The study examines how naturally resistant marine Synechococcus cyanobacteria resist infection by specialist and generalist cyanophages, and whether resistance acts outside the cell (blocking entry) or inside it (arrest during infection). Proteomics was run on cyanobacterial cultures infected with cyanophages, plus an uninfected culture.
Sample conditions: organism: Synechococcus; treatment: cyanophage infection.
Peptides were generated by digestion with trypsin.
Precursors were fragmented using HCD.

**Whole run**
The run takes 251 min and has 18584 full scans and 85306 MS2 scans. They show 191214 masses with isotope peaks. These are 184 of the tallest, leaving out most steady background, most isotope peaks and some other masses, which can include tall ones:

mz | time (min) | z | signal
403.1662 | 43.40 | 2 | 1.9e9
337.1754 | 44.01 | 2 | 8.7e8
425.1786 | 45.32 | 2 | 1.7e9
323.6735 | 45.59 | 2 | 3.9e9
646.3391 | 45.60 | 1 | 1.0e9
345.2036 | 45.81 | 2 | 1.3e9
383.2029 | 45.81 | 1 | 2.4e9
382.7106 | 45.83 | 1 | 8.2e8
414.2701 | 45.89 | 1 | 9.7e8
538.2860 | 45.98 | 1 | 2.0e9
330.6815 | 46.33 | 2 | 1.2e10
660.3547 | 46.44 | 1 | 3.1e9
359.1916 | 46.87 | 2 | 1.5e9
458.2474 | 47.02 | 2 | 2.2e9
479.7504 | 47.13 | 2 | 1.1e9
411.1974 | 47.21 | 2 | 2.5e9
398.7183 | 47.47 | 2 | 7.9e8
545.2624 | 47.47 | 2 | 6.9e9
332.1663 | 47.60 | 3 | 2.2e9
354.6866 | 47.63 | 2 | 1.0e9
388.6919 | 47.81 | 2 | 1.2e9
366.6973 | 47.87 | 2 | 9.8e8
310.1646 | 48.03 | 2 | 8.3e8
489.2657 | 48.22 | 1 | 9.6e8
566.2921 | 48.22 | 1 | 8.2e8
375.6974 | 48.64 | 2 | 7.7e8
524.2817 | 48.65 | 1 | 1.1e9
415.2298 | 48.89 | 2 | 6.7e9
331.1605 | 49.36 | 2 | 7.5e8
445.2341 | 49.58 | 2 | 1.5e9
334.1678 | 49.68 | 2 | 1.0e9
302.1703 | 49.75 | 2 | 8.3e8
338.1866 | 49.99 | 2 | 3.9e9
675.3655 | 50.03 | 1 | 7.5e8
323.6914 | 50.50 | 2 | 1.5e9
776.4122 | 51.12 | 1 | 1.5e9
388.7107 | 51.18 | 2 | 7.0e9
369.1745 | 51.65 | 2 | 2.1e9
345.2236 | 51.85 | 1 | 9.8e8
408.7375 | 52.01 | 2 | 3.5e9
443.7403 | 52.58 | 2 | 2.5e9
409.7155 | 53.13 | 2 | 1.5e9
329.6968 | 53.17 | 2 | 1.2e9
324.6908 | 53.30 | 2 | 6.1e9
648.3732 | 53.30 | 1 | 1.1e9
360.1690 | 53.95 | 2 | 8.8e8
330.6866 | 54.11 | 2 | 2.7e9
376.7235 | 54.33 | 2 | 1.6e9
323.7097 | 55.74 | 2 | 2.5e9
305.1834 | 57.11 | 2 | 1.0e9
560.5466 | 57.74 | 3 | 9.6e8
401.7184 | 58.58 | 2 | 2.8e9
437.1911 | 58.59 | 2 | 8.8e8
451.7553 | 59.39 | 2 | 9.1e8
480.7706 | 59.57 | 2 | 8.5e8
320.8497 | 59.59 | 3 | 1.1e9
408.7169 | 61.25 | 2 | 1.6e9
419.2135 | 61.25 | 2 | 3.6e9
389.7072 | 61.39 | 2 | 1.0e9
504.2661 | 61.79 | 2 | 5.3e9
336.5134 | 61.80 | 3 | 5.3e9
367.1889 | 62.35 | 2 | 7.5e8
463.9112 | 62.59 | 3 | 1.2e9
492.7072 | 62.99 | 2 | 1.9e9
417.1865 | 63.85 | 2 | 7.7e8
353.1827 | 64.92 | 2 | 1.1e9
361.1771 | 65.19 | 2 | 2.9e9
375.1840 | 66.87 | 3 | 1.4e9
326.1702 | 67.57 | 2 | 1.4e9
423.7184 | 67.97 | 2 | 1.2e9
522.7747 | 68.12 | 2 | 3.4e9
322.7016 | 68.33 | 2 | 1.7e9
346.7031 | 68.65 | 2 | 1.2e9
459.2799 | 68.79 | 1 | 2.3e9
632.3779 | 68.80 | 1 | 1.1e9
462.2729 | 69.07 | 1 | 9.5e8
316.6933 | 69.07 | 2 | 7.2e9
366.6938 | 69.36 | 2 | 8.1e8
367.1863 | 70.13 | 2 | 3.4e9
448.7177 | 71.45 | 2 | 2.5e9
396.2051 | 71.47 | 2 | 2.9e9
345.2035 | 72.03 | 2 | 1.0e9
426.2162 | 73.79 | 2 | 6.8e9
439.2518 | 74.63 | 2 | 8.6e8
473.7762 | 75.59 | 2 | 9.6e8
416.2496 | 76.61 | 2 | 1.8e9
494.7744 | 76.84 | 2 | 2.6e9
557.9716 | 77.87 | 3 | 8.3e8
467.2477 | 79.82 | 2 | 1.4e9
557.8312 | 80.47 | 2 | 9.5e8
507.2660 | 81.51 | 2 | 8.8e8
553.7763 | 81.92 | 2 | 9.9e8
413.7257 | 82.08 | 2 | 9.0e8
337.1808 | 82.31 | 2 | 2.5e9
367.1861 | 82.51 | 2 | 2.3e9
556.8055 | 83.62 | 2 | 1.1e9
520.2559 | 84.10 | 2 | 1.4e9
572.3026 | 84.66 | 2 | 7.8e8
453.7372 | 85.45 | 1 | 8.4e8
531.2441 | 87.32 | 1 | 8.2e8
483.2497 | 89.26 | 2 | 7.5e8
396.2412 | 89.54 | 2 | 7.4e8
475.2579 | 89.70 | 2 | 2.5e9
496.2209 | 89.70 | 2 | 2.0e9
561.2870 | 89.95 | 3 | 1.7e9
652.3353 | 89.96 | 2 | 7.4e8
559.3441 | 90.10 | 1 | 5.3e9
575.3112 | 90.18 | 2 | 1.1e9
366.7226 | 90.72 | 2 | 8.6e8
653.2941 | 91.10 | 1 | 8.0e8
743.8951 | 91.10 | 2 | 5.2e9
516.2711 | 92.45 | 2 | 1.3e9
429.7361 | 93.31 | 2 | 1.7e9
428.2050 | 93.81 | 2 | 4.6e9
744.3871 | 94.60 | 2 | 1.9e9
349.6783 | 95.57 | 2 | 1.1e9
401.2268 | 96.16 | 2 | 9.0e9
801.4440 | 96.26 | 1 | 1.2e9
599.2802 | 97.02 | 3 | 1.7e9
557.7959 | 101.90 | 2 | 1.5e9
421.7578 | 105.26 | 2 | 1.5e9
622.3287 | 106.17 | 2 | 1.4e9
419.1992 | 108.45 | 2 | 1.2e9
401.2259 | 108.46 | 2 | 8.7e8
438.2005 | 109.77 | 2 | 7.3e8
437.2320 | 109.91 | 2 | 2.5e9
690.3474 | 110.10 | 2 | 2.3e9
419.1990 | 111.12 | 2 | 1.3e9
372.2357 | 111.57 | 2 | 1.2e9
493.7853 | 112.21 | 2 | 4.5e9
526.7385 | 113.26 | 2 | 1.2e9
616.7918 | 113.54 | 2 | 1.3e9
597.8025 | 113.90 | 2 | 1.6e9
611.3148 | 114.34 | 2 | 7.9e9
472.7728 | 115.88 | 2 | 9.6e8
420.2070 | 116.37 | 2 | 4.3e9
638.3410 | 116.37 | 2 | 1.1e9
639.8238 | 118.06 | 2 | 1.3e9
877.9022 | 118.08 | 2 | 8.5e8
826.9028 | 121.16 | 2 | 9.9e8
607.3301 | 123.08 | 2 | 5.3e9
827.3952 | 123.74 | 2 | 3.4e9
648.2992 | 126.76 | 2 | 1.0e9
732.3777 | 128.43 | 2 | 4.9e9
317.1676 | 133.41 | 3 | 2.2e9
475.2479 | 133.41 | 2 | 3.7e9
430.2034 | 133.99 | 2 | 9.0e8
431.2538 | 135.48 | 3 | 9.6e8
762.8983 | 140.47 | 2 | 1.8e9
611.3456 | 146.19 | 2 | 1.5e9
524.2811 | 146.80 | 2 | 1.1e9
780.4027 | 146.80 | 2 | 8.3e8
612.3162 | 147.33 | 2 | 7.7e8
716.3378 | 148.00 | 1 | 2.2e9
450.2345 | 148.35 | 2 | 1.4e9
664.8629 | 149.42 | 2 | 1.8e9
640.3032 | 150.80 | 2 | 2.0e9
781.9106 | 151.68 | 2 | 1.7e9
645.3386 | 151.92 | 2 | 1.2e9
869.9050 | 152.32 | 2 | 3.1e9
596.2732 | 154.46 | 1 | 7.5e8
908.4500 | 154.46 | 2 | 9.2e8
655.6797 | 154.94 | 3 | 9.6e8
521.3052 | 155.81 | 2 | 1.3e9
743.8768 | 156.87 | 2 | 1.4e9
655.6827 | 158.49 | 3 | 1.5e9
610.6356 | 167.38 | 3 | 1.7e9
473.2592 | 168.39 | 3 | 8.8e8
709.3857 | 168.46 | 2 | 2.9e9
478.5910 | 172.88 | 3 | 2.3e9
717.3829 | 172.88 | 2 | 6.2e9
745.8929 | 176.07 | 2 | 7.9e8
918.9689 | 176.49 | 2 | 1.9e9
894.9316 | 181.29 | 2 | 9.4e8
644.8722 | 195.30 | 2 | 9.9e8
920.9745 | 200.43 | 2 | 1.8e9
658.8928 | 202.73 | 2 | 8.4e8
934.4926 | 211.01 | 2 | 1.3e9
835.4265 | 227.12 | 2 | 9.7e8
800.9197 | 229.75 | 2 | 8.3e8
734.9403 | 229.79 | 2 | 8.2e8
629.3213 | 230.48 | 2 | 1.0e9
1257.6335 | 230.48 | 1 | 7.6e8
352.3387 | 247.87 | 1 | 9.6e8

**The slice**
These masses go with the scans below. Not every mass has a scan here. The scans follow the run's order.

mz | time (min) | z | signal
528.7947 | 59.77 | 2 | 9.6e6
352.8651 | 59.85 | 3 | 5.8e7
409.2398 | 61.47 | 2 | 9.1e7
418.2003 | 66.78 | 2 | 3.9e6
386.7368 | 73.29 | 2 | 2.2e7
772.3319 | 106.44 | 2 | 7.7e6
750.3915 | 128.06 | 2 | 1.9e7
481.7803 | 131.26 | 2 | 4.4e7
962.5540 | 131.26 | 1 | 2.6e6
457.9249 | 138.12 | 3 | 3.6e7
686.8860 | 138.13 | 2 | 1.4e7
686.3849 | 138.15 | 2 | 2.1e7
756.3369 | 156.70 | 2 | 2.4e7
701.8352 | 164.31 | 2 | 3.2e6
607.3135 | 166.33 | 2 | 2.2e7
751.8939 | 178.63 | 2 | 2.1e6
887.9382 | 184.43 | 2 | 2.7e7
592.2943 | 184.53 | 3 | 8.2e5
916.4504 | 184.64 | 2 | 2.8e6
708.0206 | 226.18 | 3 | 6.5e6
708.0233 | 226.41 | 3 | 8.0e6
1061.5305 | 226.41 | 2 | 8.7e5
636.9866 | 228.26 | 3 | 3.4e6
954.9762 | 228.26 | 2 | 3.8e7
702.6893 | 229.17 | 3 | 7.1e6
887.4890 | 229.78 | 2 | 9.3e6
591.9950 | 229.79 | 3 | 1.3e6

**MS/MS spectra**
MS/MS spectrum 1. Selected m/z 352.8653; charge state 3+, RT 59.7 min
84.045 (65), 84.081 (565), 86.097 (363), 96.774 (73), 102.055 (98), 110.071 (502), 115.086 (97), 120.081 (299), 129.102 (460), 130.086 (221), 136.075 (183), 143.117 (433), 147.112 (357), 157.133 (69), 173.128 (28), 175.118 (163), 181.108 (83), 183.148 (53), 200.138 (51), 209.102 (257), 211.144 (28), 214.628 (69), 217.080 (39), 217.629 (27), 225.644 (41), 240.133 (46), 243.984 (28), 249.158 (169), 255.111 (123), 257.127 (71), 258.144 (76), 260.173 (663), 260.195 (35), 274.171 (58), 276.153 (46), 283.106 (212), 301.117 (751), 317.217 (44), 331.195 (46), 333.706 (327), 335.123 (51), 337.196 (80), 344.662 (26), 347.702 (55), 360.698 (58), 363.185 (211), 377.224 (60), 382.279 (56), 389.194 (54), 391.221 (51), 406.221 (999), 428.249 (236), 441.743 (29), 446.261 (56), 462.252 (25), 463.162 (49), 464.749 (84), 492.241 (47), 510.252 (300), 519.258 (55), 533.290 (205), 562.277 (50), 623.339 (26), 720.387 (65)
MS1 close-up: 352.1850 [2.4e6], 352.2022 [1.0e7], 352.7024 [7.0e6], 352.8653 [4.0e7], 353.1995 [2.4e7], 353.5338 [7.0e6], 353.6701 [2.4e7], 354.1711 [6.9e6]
Candidate: HAKPLFSEK - 99%
Annotated peaks:
Imm-E-18	84.045
Imm-K-17	84.081
Imm-L/I	86.097
Imm-E	102.055
Imm-H	110.071
Imm-F	120.081
y1-18	129.102
y1-17	130.086
y1	147.112
a2	181.108
b2	209.102
b4(2+)	217.629
y2-18	258.144
b5(2+)	274.171
y2	276.153
b3	337.196
b6(2+)	347.702
y6(2+)	360.698
y3	363.185
b7(2+)	391.221
y4-18	492.241
y4	510.252
y5	623.339
y6	720.387

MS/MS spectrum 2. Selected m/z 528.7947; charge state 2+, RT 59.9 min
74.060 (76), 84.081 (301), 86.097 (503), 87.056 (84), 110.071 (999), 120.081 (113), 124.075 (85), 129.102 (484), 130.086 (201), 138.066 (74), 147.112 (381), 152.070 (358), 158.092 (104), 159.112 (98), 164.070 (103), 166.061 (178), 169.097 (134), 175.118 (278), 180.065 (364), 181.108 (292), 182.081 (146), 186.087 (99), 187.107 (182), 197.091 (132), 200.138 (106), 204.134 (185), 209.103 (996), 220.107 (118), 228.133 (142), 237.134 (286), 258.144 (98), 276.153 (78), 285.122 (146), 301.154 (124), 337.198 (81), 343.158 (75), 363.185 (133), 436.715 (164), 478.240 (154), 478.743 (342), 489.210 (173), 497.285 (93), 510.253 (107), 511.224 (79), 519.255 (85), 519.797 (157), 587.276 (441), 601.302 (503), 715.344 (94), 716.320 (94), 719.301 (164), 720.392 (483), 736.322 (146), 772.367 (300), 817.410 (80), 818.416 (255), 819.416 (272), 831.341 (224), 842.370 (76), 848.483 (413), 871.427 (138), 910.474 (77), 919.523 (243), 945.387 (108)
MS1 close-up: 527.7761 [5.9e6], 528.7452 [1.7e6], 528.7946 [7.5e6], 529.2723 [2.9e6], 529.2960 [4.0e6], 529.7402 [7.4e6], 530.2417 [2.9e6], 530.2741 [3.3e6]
The same neutral mass as scan 1, in a different charge state and at about the same time. Shared peaks include that scan's b2, b3, y1, y2, y3, y4 and y6.
Candidate: HAKPLFSEK - 99%
Annotated peaks:
Imm-K-17	84.081
Imm-L/I	86.097
Imm-H	110.071
Imm-F	120.081
y1-18	129.102
y1-17	130.086
y1	147.112
a2	181.108
b2	209.103
y2-18	258.144
y2	276.153
b3	337.198
y3	363.185
y4	510.253
y6	720.392
y7	848.483
b8	910.474
y8	919.523

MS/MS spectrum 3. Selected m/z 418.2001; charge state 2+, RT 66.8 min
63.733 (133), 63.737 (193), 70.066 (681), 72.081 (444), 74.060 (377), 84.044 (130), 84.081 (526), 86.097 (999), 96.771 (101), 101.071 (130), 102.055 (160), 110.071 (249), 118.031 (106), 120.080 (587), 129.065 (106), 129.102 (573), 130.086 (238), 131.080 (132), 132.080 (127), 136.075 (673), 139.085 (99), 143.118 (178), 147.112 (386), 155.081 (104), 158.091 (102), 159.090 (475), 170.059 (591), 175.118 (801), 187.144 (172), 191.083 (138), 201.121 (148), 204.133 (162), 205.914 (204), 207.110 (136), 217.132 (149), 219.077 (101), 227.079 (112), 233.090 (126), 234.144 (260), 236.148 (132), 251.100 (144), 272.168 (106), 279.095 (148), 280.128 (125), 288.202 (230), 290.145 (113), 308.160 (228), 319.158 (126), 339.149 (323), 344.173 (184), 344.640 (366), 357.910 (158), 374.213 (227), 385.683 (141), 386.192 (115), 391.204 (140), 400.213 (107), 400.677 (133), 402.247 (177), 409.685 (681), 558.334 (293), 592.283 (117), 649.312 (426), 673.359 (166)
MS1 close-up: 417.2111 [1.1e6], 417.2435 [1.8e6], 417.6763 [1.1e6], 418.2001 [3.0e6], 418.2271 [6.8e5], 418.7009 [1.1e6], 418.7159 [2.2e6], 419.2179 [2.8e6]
Candidate: WGSSVGDK - 70%
Annotated peaks:
Imm-V	72.081
Imm-K-17	84.081
y1-18	129.102
y1-17	130.086
y1	147.112
Imm-W	159.090
y3	319.158
y4-18	400.213
precursor-17(2+)	409.685
y6	592.283
y7	649.312

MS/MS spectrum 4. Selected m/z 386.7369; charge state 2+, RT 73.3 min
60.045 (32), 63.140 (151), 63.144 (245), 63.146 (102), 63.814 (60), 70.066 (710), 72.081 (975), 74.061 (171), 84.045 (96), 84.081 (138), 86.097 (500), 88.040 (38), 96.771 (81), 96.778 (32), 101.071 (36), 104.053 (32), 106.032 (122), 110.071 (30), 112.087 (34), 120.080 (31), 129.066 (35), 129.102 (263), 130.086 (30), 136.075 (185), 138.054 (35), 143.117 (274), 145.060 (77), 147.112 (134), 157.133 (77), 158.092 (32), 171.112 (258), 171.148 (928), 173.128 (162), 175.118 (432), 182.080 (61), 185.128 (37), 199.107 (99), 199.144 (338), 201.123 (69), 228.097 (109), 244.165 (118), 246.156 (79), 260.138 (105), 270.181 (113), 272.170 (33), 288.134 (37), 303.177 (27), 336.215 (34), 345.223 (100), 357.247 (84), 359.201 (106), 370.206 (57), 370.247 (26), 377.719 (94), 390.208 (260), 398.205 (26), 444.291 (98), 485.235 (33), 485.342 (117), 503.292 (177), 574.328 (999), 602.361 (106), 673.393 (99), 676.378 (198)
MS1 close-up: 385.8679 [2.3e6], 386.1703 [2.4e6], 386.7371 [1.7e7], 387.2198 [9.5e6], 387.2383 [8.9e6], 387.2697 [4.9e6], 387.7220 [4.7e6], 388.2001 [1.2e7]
Candidate: VVALSAGR - 98%
Annotated peaks:
Imm-S	60.045
Imm-V	72.081
Imm-L/I	86.097
int(AG-28)	101.071
Imm-R-17	112.087
int(AG)	129.066
int(VA-28)	143.117
int(AL-28)	157.133
y1-17	158.092
int(VA)	171.112
a2	171.148
int(LS-28)	173.128
y1	175.118
int(AL)	185.128
b2	199.144
int(LS)	201.123
b3	270.181
y3	303.177
y4	390.208
y5	503.292
y6	574.328
y7	673.393

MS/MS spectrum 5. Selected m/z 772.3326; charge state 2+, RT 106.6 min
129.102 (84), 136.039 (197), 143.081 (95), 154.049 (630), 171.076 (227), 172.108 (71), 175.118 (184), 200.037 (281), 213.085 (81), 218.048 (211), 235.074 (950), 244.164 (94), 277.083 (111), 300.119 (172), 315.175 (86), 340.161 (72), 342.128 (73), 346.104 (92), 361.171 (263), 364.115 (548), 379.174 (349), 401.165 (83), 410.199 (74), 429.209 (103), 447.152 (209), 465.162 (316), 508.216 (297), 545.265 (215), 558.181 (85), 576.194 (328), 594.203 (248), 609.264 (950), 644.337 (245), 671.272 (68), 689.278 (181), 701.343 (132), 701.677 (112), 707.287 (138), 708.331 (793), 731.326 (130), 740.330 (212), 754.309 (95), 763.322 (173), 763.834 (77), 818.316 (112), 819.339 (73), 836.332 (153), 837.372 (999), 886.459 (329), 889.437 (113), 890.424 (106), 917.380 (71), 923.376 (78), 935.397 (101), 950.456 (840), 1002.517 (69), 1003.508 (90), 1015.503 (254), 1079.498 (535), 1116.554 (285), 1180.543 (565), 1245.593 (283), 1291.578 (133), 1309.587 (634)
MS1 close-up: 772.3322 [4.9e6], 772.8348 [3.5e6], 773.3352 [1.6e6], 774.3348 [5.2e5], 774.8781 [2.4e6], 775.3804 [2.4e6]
Candidate: SM[Oxidation]ETELEVTEGM[Oxidation]R - 99%
Annotated peaks:
b2-64	171.076
y1	175.118
b2	235.074
int(M[Oxidation]E)	277.083
b3-64	300.119
y3-64	315.175
b3-18	346.104
b3	364.115
y3	379.174
b4-64	401.165
b4-18	447.152
b4	465.162
y4	508.216
y5-64	545.265
b5-18	576.194
b5	594.203
y5	609.264
y6-64	644.337
b6-18	689.278
b6	707.287
y6	708.331
precursor-64(2+)	740.330
precursor-18(2+)	763.322
b7-18	818.316
b7	836.332
y7	837.372
y8-64	886.459
b8-18	917.380
b8	935.397
y8	950.456
y9-64	1015.503
y9	1079.498
y10-64	1116.554
y10	1180.543
y11-64	1245.593
y11-18	1291.578
y11	1309.587

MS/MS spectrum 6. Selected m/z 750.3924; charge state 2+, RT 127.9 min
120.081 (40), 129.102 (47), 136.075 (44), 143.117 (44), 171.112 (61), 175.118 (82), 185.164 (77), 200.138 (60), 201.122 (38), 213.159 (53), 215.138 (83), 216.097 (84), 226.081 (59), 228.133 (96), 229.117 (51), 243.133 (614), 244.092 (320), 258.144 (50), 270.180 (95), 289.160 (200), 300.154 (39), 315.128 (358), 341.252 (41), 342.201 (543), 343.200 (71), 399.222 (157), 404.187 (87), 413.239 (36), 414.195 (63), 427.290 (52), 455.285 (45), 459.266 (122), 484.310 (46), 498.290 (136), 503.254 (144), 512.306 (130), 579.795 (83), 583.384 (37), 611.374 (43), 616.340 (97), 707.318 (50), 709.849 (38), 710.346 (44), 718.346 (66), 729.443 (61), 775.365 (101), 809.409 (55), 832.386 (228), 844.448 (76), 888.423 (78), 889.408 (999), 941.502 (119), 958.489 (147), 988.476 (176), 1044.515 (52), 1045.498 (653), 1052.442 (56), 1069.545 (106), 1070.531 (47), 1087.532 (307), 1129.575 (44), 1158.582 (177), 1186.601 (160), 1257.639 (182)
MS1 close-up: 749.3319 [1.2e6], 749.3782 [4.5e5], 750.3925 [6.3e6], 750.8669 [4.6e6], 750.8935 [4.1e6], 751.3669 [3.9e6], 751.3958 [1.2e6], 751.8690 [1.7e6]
Candidate: IEVIGVGGGGSN[Deamidated]AVNR - 98%
Annotated peaks:
int(IG-28)	143.117
int(IG)	171.112
y1	175.118
int(VI-28)	185.164
int(EV-28)	201.122
int(VI)	213.159
a2	215.138
int(EV)	229.117
b2	243.133
int(VIG)	270.180
y2	289.160
b3	342.201
int(EVIG)	399.222
a4	427.290
b4	455.285
y4	459.266
a5	484.310
b5	512.306
y13(2+)	579.795
b6	611.374
y7	718.346
y8	775.365
y9	832.386
y10	889.408
y11	988.476
y12	1045.498
y13	1158.582
y14	1257.639

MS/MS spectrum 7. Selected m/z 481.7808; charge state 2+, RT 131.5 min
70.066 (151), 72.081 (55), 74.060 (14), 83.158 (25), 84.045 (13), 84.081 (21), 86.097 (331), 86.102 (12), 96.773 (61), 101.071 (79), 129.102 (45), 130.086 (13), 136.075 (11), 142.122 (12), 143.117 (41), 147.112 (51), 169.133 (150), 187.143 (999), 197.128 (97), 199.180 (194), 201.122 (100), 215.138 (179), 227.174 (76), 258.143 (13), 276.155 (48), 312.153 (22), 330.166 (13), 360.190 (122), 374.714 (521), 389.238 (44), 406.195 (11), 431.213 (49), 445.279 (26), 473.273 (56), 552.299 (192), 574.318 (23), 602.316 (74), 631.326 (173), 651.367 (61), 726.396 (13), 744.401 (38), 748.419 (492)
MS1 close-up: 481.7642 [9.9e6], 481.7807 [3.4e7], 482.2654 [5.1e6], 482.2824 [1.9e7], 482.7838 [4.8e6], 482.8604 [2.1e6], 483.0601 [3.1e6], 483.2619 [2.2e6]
Candidate: TLPVYLEK - 99%
Annotated peaks:
Imm-P	70.066
Imm-V	72.081
a1	74.060
Imm-E-18	84.045
Imm-K-17	84.081
Imm-L/I	86.097
y1-18	129.102
y1-17	130.086
Imm-Y	136.075
y1	147.112
a2	187.143
b2-18	197.128
b2	215.138
y2-18	258.143
y2	276.155
int(PVY)	360.190
y6(2+)	374.714
y3	389.238
int(YLE)	406.195
int(LPVY)	473.273
y4	552.299
b5	574.318
int(PVYLE)	602.316
y5	651.367
y6	748.419

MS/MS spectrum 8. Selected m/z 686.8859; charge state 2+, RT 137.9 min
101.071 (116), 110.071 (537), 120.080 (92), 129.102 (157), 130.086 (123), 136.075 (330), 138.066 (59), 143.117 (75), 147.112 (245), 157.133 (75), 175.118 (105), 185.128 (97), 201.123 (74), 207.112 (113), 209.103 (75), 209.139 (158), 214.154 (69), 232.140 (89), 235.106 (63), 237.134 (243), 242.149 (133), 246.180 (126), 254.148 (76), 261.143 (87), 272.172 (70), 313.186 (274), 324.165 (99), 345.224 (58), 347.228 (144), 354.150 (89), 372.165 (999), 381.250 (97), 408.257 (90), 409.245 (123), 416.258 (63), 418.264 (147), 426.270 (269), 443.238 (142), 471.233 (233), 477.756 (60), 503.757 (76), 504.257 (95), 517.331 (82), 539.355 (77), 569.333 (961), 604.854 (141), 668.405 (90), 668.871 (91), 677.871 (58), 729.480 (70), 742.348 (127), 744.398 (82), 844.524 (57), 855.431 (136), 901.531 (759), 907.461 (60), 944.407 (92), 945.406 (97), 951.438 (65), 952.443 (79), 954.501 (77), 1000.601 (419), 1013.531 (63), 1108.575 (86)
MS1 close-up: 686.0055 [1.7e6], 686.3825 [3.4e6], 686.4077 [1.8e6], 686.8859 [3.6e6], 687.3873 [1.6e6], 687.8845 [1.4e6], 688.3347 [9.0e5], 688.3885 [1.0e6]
Candidate: YAHVGDVIVATVK as its M+1 isotope - 99%
Annotated peaks:
Imm-H	110.071
y1-18	129.102
y1-17	130.086
Imm-Y	136.075
y1	147.112
int(TV)	201.123
a2	207.112
int(AH)	209.103
int(HV-28)	209.139
b2	235.106
int(HV)	237.134
y2	246.180
y3	347.228
b3	372.165
y4	418.264
a4	443.238
b4	471.233
b9(2+)	477.756
y5	517.331
y11(2+)	569.333
y12(2+)	604.854
precursor-17(2+)	677.871
y7	729.480
b7	742.348
b8	855.431
y9	901.531
b9	954.501
y10	1000.601
b11-18	1108.575

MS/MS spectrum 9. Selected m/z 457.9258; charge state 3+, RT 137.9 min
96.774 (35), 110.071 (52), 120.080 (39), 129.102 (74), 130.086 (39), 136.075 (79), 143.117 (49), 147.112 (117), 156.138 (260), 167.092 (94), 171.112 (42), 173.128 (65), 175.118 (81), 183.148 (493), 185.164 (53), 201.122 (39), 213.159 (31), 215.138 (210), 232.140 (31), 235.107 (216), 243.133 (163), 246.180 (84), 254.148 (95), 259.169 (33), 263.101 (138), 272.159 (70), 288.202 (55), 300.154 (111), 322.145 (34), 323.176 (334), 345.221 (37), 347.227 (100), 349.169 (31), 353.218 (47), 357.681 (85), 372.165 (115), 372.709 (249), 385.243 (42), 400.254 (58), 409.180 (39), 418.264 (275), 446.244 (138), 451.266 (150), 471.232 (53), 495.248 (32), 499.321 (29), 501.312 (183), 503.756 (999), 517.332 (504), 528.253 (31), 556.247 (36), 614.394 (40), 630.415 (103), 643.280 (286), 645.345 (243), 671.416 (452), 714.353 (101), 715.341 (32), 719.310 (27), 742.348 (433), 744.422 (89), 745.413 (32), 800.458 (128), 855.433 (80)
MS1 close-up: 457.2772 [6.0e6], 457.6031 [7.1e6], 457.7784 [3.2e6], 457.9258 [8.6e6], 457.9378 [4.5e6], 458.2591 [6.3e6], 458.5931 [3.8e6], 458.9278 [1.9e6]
Candidate: YAHVGDVIVATVK - 99%
Annotated peaks:
Imm-H	110.071
y1-18	129.102
y1-17	130.086
Imm-Y	136.075
y1	147.112
y4-17(2+)	201.122
b2	235.107
y2	246.180
int(VAT-18)	254.148
y5(2+)	259.169
int(VAT)	272.159
b6(2+)	322.145
y3	347.227
b3	372.165
int(IVAT)	385.243
y4-18	400.254
int(HVGD)	409.180
y4	418.264
y9(2+)	451.266
b4	471.232
y5-18	499.321
y5	517.332
b5	528.253
y6	630.415
b6	643.280
a7	714.353
b7	742.348
b8	855.433

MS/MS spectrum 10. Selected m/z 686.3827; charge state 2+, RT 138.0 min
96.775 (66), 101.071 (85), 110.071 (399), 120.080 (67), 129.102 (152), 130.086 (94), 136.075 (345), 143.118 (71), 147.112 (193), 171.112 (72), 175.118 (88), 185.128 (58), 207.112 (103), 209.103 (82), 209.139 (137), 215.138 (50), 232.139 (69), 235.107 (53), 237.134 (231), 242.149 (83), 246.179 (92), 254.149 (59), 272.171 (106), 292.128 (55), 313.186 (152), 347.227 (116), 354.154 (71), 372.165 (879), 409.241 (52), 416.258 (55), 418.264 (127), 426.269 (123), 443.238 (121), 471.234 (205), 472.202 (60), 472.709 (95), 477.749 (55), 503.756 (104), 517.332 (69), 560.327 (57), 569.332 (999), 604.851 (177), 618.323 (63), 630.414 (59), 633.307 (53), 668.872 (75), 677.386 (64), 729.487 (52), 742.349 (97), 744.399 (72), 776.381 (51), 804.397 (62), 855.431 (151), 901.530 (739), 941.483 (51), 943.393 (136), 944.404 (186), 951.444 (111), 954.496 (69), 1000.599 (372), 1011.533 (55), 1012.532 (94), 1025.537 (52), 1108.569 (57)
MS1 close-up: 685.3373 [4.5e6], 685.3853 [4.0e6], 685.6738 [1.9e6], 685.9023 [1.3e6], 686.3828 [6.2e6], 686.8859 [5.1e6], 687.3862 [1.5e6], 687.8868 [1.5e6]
The same neutral mass as scan 9, at another charge and at about the same time. Shared peaks include that scan's b7, b8, y1, y2, y3, y4, y5 and y6.
Candidate: YAHVGDVIVATVK - 99%
Annotated peaks:
Imm-H	110.071
y1-18	129.102
y1-17	130.086
Imm-Y	136.075
int(VA-28)	143.118
y1	147.112
int(VA)	171.112
a2	207.112
int(AH)	209.103
int(HV-28)	209.139
b2	235.107
int(HV)	237.134
y2	246.179
y3	347.227
b3-18	354.154
b3	372.165
y4	418.264
a4	443.238
b4	471.234
b9(2+)	477.749
y5	517.332
y11-18(2+)	560.327
y11(2+)	569.332
y12(2+)	604.851
y6	630.414
y7	729.487
b7	742.349
b8	855.431
y9	901.530
b9	954.496
y10	1000.599
b10	1025.537
b11-18	1108.569

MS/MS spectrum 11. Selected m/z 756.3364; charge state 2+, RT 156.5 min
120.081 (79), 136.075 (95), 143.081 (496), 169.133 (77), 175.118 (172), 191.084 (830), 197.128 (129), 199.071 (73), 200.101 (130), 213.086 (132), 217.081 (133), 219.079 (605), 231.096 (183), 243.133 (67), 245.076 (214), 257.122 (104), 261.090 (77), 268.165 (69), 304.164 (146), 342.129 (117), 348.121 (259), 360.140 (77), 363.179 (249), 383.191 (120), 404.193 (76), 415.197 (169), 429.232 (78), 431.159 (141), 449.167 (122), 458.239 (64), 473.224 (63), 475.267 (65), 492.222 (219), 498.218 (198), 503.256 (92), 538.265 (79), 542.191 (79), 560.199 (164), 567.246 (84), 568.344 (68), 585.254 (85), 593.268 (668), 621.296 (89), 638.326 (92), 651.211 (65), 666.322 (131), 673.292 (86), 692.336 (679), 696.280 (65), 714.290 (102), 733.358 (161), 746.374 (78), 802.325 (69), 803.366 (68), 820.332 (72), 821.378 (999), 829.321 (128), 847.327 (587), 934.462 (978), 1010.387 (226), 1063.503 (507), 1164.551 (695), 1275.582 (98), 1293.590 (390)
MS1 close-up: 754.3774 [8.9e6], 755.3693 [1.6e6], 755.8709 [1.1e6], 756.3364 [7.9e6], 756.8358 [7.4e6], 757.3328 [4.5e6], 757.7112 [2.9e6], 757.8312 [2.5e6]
Candidate: SMETELEVTEGMR - 99%
Annotated peaks:
y1	175.118
a2	191.084
int(ET-18)	213.086
b2	219.079
int(ET)	231.096
int(EL)	243.133
int(ME)	261.090
int(ETE-18)	342.129
b3	348.121
int(ETE)	360.140
y3	363.179
b4-18	431.159
b4	449.167
int(ETEL)	473.224
y4	492.222
b5-18	560.199
y5	593.268
y6	692.336
b7-18	802.325
y7-18	803.366
b7	820.332
y7	821.378
y8	934.462
y9	1063.503
y10	1164.551
y11-18	1275.582
y11	1293.590
Probable co-eluting peptide: AQGFVYPVADDSED, 2+, precursor 756.83. Ions: b2 200.101, b3 257.122, b4 404.193, b5 503.256, y6 651.211, b6 666.322, y8 847.327, y9 1010.387

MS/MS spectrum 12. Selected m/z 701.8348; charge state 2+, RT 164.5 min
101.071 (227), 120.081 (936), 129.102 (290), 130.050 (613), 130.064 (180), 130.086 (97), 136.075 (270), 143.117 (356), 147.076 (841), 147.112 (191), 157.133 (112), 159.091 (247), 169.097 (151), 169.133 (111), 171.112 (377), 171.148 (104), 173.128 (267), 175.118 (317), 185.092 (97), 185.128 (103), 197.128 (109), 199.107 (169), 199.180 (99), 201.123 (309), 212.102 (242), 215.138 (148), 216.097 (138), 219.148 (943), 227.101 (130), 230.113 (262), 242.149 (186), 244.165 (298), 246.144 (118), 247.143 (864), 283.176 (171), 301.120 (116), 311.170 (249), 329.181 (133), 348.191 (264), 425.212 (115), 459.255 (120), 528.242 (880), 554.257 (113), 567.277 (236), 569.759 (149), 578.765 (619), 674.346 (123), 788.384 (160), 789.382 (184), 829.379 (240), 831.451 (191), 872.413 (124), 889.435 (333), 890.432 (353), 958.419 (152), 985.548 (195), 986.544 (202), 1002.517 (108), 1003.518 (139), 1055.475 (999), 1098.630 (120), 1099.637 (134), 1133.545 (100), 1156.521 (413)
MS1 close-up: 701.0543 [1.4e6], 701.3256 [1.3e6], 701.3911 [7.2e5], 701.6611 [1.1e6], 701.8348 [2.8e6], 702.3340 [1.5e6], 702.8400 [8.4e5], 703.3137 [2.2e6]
Candidate: FVTPEQFDTYR - 99%
Annotated peaks:
Imm-Q	101.071
Imm-F	120.081
Imm-Y	136.075
int(VT-28)	173.128
y1	175.118
int(TP)	199.107
int(VT)	201.123
a2	219.148
int(PE)	227.101
b2	247.143
b3	348.191
y8(2+)	528.242
y4	554.257
y9-18(2+)	569.759
y9(2+)	578.765
y6	829.379
y7	958.419
y8	1055.475
y9	1156.521
Probable co-eluting peptide: AVAIMKAASAALITNTNSQPK, 3+, precursor 700.72. Ions: y1 147.112, b2 171.112, b3 242.149, y2 244.165, y4 459.255, y6 674.346, y7 788.384, y8 889.435, b11 985.548, y9 1002.517, b12 1098.630

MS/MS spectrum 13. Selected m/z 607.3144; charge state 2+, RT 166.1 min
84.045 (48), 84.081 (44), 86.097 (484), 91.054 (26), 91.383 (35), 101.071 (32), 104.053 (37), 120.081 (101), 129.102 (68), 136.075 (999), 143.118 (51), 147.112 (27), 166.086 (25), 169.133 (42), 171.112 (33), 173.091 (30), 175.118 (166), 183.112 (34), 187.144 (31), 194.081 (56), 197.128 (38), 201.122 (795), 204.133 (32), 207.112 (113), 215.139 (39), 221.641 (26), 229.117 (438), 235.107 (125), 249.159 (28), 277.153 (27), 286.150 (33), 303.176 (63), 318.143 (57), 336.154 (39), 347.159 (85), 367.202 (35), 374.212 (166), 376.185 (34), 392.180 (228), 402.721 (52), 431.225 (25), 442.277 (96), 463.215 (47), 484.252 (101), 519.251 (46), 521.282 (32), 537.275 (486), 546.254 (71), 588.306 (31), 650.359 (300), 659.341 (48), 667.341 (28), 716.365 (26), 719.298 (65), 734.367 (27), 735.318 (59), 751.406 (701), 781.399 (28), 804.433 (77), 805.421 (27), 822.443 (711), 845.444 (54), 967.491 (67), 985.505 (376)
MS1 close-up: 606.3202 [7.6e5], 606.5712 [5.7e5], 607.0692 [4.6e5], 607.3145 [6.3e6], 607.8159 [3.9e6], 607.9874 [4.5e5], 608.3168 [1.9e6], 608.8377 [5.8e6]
Candidate: DIYATLYAQR - 99%
Annotated peaks:
Imm-Q-17	84.045
Imm-L/I	86.097
Imm-Q	101.071
Imm-Y	136.075
int(AT)	173.091
y1	175.118
int(TL-28)	187.144
int(TL-18)	197.128
a2	201.122
int(YA-28)	207.112
int(TL)	215.139
b2	229.117
int(YA)	235.107
int(IY-28)	249.159
int(IY)	277.153
y2-17	286.150
y2	303.176
int(YAT-18)	318.143
int(YAT)	336.154
y6-18(2+)	367.202
y3	374.212
b3	392.180
y7-18(2+)	402.721
b4	463.215
y8-18(2+)	484.252
y4	537.275
b5-18	546.254
y5	650.359
b6-18	659.341
y6	751.406
y7-18	804.433
y7-17	805.421
y7	822.443
y8-18	967.491
y8	985.505

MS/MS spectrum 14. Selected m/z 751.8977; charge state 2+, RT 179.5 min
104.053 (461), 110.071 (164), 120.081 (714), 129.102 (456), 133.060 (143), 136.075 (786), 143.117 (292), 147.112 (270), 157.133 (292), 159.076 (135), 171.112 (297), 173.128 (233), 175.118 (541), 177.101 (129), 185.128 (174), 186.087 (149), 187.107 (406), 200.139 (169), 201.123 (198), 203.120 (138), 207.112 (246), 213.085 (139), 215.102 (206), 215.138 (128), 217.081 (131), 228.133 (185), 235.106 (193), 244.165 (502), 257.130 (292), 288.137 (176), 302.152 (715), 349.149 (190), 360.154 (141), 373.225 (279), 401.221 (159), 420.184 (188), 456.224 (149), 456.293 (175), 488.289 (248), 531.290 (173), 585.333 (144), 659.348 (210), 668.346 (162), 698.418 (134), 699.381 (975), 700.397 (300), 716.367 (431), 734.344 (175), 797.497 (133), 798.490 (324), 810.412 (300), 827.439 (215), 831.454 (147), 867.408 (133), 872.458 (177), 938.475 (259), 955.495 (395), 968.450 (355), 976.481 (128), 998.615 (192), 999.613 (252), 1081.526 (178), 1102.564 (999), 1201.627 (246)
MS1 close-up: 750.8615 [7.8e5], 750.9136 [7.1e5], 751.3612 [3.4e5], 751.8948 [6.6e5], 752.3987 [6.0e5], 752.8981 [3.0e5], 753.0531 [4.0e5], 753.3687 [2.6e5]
Candidate: IGMVFQQPNPFPK - 90%
Annotated peaks:
Imm-M	104.053
Imm-F	120.081
y1-18	129.102
a2	143.117
y1	147.112
b2	171.112
y2	244.165
int(GMV)	288.137
b3	302.152
a4	373.225
b4	401.221
int(PNPF)	456.224
y4	488.289
y6	699.381
y7-17	810.412
y7	827.439
y8-17	938.475
y8	955.495
y9	1102.564
y10	1201.627

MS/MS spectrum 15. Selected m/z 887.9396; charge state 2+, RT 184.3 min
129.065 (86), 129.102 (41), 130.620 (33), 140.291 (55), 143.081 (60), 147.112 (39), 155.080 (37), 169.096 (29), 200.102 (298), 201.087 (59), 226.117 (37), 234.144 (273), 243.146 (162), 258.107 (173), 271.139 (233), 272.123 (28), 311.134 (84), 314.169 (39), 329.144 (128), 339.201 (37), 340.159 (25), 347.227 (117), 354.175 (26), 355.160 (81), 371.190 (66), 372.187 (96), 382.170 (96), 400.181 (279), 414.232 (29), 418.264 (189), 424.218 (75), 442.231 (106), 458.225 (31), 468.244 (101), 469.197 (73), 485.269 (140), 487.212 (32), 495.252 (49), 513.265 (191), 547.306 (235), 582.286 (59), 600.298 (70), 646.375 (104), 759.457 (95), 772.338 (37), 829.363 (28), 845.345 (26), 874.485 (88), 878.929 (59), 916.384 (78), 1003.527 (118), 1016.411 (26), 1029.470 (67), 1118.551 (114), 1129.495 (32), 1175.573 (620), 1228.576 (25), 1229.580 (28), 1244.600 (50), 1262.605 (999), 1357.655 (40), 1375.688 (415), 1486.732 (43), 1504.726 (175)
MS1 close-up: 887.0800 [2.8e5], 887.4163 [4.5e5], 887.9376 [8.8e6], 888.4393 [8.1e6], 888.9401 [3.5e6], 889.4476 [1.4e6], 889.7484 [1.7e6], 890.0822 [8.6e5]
Candidate: AAGAELSGDEDLVEAISK - 99%
Annotated peaks:
int(AG)	129.065
y1-18	129.102
b2	143.081
y1	147.112
b3	200.102
int(AE)	201.087
y2	234.144
a4	243.146
int(GAE)	258.107
b4	271.139
int(AEL)	314.169
int(AGAE)	329.144
y3	347.227
int(GAEL)	371.190
a5	372.187
b5-18	382.170
b5	400.181
y4	418.264
a6	485.269
b6-18	495.252
b6	513.265
y5	547.306
b7-18	582.286
b7	600.298
y6	646.375
y7	759.457
b9	772.338
y8	874.485
precursor-18(2+)	878.929
y9	1003.527
b11	1016.411
y10	1118.551
b12	1129.495
y11	1175.573
y12-18	1244.600
y12	1262.605
y13	1375.688
y14-18	1486.732
y14	1504.726

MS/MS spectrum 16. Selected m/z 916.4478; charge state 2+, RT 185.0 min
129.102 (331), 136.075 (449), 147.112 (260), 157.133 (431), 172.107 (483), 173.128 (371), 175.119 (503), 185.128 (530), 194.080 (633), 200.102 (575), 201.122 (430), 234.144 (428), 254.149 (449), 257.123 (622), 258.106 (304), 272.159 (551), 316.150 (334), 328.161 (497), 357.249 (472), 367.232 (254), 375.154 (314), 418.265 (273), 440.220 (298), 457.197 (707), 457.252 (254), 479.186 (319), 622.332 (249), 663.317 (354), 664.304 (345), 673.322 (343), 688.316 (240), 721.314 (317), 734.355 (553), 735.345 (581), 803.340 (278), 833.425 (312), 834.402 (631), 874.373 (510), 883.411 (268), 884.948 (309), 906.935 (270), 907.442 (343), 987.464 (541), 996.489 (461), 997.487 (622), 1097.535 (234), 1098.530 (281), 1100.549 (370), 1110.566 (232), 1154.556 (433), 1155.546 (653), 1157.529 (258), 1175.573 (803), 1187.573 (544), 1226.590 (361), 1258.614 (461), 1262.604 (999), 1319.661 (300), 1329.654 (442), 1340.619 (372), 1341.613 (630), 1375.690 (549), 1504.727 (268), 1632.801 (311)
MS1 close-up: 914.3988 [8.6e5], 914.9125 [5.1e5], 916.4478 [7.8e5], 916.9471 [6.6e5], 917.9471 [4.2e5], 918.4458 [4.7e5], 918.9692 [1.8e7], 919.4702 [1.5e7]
Relative to scan 15, the neutral mass is about 57.02 Da heavier. Recurring here: scan 15's y1, y2, y4, y11, y12, y13 and y14. Shifted by that mass: that scan's b2 to 200.102, b3 to 257.123, b4 to 328.161.
Candidate: [Carbamidomethyl]-AAGAELSGDEDLVEAISK - 70%
Annotated peaks:
y1-18	129.102
y1	147.112
a2	172.107
b2	200.102
y2	234.144
int(AIS-18)	254.149
b3	257.123
int(GAE)	258.106
int(AIS)	272.159
b4	328.161
y4	418.265
precursor-18(2+)	907.442
y10-18	1100.549
y11	1175.573
y12	1262.604
y13	1375.690
y14	1504.727
y16	1632.801

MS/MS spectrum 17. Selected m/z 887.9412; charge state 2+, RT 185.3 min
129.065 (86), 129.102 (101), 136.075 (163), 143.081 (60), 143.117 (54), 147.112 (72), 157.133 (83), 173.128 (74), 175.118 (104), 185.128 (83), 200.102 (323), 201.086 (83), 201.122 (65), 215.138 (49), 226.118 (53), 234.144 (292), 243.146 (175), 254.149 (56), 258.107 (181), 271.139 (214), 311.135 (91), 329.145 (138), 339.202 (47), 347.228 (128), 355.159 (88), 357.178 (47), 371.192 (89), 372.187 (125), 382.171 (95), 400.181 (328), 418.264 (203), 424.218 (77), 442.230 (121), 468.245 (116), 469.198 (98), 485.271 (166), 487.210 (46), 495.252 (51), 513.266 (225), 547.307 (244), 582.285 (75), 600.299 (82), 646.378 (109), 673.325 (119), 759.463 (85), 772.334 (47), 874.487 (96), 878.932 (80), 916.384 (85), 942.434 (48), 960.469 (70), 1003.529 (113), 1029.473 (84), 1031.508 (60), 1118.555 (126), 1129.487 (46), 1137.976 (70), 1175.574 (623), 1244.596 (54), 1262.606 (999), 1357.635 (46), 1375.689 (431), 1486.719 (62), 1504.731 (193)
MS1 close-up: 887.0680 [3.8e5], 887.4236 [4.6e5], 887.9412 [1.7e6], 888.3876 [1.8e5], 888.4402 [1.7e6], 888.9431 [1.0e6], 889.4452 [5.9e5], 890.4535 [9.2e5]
Same precursor as scan 15. Recurring here: scan 15's y7, y8, y9, y10, y11, y12, y13 and y14.
Candidate: AAGAELSGDEDLVEAISK - 99%
Annotated peaks:
int(AG)	129.065
y1-18	129.102
b2	143.081
y1	147.112
int(AI-28)	157.133
int(LS-28)	173.128
int(AI)	185.128
b3	200.102
int(AE)	201.086
int(LS)	201.122
y2	234.144
a4	243.146
int(GAE)	258.107
b4	271.139
int(AGAE)	329.145
y3	347.228
int(GAEL)	371.192
a5	372.187
b5-18	382.171
b5	400.181
y4	418.264
a6	485.271
b6-18	495.252
b6	513.266
y5	547.307
b7-18	582.285
b7	600.299
y6	646.378
y7	759.463
y8	874.487
precursor-18(2+)	878.932
y9	1003.529
y10	1118.555
y11	1175.574
y12-18	1244.596
y12	1262.606
y13	1375.689
y14-18	1486.719
y14	1504.731

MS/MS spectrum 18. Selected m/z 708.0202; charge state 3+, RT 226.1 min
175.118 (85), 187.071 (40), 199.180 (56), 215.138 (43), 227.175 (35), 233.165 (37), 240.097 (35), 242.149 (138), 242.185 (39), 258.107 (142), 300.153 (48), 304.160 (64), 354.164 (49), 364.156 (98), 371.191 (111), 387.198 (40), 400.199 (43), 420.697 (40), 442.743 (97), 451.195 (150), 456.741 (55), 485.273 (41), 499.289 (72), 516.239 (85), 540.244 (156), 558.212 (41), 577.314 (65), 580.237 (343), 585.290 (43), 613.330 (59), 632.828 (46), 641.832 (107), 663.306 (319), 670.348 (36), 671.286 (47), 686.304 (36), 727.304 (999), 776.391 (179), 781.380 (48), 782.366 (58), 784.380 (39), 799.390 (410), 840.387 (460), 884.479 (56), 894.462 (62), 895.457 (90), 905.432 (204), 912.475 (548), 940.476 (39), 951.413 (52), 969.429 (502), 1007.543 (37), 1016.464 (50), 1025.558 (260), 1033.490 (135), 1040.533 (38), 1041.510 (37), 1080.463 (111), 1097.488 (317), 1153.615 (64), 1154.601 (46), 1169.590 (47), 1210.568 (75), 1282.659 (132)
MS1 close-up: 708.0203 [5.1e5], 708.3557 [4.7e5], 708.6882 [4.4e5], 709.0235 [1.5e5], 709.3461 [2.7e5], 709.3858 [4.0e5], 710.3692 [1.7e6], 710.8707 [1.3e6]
Candidate: LKDQGAGEILQEIFEM[Oxidation]ER - 99%
Annotated peaks:
y1	175.118
int(GE)	187.071
int(IL-28)	199.180
int(IL)	227.175
int(QE-18)	240.097
int(LQ)	242.149
b2	242.185
int(QE)	258.107
int(GEI)	300.153
y2	304.160
y5(2+)	364.156
int(LQE)	371.191
y3-64	387.198
b8(2+)	400.199
y6(2+)	420.697
y3	451.195
b9(2+)	456.741
b4	485.273
y4-64	516.239
y8-18(2+)	540.244
b11(2+)	577.314
y4	580.237
b6	613.330
b12-18(2+)	632.828
b12(2+)	641.832
y5-64	663.306
b7	670.348
y5	727.304
y6-64	776.391
b8-18	781.380
b8-17	782.366
b8	799.390
y6	840.387
a9	884.479
b9-18	894.462
y7-64	905.432
b9	912.475
y7-18	951.413
y7	969.429
b10-18	1007.543
b10	1025.558
y8-64	1033.490
y8-17	1080.463
y8	1097.488
b11	1153.615
y9	1210.568
b12	1282.659

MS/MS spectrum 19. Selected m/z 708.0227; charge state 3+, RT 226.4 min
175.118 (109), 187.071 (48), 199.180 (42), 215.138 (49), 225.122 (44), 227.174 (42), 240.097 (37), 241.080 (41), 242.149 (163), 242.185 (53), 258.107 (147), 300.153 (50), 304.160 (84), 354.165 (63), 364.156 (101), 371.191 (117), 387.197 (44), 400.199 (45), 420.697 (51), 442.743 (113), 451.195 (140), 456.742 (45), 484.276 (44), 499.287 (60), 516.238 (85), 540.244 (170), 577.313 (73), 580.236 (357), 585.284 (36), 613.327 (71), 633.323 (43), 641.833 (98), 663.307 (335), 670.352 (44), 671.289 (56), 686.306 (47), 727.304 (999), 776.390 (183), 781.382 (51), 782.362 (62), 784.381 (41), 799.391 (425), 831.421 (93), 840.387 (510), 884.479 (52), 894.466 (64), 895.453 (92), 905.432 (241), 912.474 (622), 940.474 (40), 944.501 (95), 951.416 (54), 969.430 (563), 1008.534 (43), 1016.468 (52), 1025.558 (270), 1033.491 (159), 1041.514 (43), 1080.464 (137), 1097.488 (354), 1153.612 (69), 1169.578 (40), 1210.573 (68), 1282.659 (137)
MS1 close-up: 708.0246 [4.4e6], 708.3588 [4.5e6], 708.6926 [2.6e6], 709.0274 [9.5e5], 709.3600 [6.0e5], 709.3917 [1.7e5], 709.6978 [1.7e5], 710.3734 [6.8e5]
Same precursor as scan 18 and at about the same time. The peaks in common include scan 18's y4, y5, y5(2+), y6, y6(2+), y7, y8 and y9.
Candidate: LKDQGAGEILQEIFEM[Oxidation]ER - 99%
Annotated peaks:
y1	175.118
int(GE)	187.071
int(IL-28)	199.180
int(IL)	227.174
int(QE-18)	240.097
int(LQ)	242.149
b2	242.185
int(QE)	258.107
int(GEI)	300.153
y2	304.160
y5(2+)	364.156
int(LQE)	371.191
y3-64	387.197
b8(2+)	400.199
y6(2+)	420.697
y3	451.195
b9(2+)	456.742
int(EILQ)	484.276
y4-64	516.238
y8-18(2+)	540.244
b11(2+)	577.313
y4	580.236
b6	613.327
b12-17(2+)	633.323
b12(2+)	641.833
y5-64	663.307
b7	670.352
y5	727.304
y6-64	776.390
b8-18	781.382
b8-17	782.362
b8	799.391
y6	840.387
a9	884.479
b9-18	894.466
b9-17	895.453
y7-64	905.432
b9	912.474
y7-18	951.416
y7	969.430
b10-17	1008.534
b10	1025.558
y8-64	1033.491
y8-17	1080.464
y8	1097.488
b11	1153.612
y9	1210.573
b12	1282.659

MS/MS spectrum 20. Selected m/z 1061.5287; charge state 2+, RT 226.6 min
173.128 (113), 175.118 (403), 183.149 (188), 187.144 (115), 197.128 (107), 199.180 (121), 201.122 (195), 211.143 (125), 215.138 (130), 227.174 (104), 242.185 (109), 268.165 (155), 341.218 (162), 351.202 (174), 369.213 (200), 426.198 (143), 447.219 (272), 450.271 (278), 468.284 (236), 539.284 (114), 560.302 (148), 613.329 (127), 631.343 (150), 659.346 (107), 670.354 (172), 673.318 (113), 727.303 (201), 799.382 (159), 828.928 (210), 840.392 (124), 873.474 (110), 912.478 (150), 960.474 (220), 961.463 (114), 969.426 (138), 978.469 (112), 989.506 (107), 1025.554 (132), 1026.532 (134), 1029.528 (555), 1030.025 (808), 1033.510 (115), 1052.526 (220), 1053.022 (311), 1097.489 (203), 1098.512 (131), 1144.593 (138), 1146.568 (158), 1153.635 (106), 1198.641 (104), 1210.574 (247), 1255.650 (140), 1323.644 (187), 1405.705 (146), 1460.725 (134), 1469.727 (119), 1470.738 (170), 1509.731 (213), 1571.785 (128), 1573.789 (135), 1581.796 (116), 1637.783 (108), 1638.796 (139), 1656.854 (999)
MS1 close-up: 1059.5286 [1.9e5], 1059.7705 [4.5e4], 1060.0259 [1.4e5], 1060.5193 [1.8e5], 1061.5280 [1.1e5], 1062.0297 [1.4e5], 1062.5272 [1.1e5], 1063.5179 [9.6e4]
The same neutral mass as scan 19, in a different charge state and at about the same time. The peaks in common include scan 19's b10, b11, y1, y5, y6, y7, y8 and y9.
Candidate: LKDQGAGEILQEIFEM[Oxidation]ER - 99%
Annotated peaks:
y1	175.118
b2	242.185
b6	613.329
b7	670.354
y5	727.303
b8	799.382
y6	840.392
b9	912.478
y7	969.426
b10	1025.554
precursor-64(2+)	1029.528
precursor-64(2+)+i	1030.025
precursor-18(2+)	1052.526
precursor-17(2+)	1053.022
y8	1097.489
b11	1153.635
y9	1210.574
y10	1323.644
y12	1509.731
y14-64	1573.789
y14	1637.783
y14+i	1638.796

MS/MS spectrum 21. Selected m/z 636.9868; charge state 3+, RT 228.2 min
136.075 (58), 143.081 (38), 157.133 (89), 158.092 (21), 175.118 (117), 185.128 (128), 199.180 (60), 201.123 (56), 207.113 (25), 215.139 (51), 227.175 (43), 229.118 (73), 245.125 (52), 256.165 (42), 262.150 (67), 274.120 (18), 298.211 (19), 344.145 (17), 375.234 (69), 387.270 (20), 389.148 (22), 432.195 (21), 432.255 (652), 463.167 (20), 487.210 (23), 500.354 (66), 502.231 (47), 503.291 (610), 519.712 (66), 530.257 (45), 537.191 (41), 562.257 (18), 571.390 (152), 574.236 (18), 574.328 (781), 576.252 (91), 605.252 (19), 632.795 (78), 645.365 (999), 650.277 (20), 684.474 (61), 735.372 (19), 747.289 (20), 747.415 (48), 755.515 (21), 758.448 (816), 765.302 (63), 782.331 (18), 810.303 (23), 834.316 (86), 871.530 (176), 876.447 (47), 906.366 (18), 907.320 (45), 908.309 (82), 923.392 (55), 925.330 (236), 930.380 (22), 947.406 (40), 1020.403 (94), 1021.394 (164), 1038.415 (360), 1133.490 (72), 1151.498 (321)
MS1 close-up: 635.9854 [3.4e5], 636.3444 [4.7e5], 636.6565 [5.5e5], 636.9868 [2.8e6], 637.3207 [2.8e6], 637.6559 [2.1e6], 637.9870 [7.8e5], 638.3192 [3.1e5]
Candidate: LDSGNYDC[Carbamidomethyl]LILAAAGLSR - 99%
Annotated peaks:
Imm-Y	136.075
int(AA)	143.081
int(LA-28)	157.133
y1-17	158.092
y1	175.118
int(LA)	185.128
int(LI-28)	199.180
a2	201.123
int(LI)	227.175
b2	229.118
y2-17	245.125
int(LAA)	256.165
y2	262.150
int(C[Carbamidomethyl]L)	274.120
int(ILA)	298.211
y3	375.234
int(DC[Carbamidomethyl]L)	389.148
y4	432.255
b5	487.210
int(DC[Carbamidomethyl]LI)	502.231
y5	503.291
y6	574.328
y7	645.365
b6	650.277
b7-18	747.289
y8	758.448
b7	765.302
y9	871.530
b8-18	907.320
b8-17	908.309
b8	925.330
b9-18	1020.403
b9-17	1021.394
b9	1038.415
b10-18	1133.490
b10	1151.498

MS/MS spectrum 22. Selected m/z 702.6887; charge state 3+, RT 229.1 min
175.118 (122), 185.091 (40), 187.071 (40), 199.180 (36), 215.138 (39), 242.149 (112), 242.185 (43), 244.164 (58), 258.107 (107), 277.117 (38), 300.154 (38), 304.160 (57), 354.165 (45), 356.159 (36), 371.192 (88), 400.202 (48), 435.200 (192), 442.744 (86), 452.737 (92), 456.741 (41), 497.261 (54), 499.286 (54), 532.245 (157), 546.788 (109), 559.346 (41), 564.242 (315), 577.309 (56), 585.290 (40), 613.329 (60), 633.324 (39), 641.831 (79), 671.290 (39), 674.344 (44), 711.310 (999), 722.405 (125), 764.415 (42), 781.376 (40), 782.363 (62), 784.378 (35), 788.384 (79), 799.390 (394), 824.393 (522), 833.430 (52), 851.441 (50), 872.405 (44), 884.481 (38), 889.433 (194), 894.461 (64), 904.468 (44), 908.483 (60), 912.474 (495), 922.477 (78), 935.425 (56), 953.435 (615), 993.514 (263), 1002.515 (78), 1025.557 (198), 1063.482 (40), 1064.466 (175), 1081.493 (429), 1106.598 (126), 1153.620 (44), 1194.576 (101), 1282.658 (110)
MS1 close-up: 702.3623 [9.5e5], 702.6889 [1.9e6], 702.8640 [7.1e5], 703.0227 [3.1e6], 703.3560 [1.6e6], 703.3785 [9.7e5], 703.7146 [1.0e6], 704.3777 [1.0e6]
Against scan 18, the neutral mass is about 15.99 Da lighter. Shared peaks include scan 18's b9(2+), b10, b11, b11(2+), b12, b12(2+), y1 and y2. Moved by the same mass, divided by the ion's charge: that scan's y3 to 435.200, y4 to 564.242, y5 to 711.310, y5(2+) to 356.159, y6 to 824.393.
Candidate: LKDQGAGEILQEIFEMER - 99%
Annotated peaks:
y1	175.118
int(GE)	187.071
int(LQ)	242.149
b2	242.185
int(QE)	258.107
int(FE)	277.117
int(GEI)	300.154
y2	304.160
y5(2+)	356.159
int(LQE)	371.192
b8(2+)	400.202
y3	435.200
b9(2+)	456.741
y8-18(2+)	532.245
y4	564.242
b11(2+)	577.309
b6	613.329
b12-17(2+)	633.324
b12(2+)	641.831
y5	711.310
b8-18	781.376
b8-17	782.363
b8	799.390
y6	824.393
a9	884.481
b9-18	894.461
b9	912.474
y7-18	935.425
y7	953.435
b10	1025.557
y8-18	1063.482
y8-17	1064.466
y8	1081.493
b11	1153.620
y9	1194.576
b12	1282.658

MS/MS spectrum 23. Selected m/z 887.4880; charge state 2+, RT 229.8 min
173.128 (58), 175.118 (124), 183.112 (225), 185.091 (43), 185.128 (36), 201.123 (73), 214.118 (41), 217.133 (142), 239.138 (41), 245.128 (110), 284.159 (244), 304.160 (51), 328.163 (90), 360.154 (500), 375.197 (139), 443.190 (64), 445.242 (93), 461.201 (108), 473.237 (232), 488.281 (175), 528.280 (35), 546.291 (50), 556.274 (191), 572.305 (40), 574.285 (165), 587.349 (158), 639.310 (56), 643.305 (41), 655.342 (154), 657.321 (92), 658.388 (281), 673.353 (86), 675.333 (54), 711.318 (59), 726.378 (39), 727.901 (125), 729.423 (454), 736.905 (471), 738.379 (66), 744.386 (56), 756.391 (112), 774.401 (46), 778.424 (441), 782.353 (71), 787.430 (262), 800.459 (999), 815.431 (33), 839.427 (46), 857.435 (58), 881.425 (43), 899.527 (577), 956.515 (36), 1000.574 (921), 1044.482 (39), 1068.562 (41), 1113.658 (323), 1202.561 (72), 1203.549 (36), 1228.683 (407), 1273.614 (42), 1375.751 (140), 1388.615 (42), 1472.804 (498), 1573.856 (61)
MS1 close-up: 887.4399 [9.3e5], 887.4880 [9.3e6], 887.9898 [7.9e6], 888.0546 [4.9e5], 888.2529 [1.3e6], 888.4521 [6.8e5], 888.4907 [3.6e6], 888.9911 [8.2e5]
Candidate: VTTPFDLTVAAAVLAER - 99%
Annotated peaks:
a2	173.128
y1	175.118
b2-18	183.112
int(LA)	185.128
b2	201.123
int(AAA)	214.118
int(PF-28)	217.133
int(PF)	245.128
b3-18	284.159
y2	304.160
int(PFD)	360.154
y3	375.197
int(TPFD)	461.201
int(PFDL)	473.237
y4	488.281
b5-18	528.280
b5	546.291
int(PFDLT)	574.285
y5	587.349
b6-18	643.305
y6	658.388
int(PFDLTV)	673.353
y14-18(2+)	727.901
y7	729.423
y14(2+)	736.905
b7-18	756.391
b7	774.401
y15-18(2+)	778.424
y15(2+)	787.430
y8	800.459
b8-18	857.435
y9	899.527
y10	1000.574
y11	1113.658
y12	1228.683
y13	1375.751
y14	1472.804
y15	1573.856

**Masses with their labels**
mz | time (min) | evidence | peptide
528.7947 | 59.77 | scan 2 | HAKPLFSEK
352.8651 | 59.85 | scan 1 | HAKPLFSEK
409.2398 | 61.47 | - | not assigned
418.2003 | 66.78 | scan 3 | WGSSVGDK (uncertain)
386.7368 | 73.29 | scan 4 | VVALSAGR
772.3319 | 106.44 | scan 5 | SM[Oxidation]ETELEVTEGM[Oxidation]R
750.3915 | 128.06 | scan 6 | IEVIGVGGGGSN[Deamidated]AVNR
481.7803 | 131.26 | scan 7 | TLPVYLEK
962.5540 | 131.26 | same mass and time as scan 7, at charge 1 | TLPVYLEK
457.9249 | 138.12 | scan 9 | YAHVGDVIVATVK
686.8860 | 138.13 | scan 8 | YAHVGDVIVATVK as its M+1 isotope
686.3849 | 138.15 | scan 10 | YAHVGDVIVATVK
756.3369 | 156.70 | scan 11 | SMETELEVTEGMR
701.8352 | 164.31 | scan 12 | FVTPEQFDTYR
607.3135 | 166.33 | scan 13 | DIYATLYAQR
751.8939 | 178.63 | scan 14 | IGMVFQQPNPFPK
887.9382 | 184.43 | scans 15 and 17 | AAGAELSGDEDLVEAISK
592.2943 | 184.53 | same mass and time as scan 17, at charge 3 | AAGAELSGDEDLVEAISK
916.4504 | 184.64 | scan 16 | [Carbamidomethyl]-AAGAELSGDEDLVEAISK (uncertain)
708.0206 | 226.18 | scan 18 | LKDQGAGEILQEIFEM[Oxidation]ER
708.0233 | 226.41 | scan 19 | LKDQGAGEILQEIFEM[Oxidation]ER
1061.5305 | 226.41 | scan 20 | LKDQGAGEILQEIFEM[Oxidation]ER
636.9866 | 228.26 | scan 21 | LDSGNYDC[Carbamidomethyl]LILAAAGLSR
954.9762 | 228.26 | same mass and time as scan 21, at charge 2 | LDSGNYDC[Carbamidomethyl]LILAAAGLSR
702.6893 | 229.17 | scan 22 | LKDQGAGEILQEIFEMER
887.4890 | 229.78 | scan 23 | VTTPFDLTVAAAVLAER
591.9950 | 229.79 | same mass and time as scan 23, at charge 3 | VTTPFDLTVAAAVLAER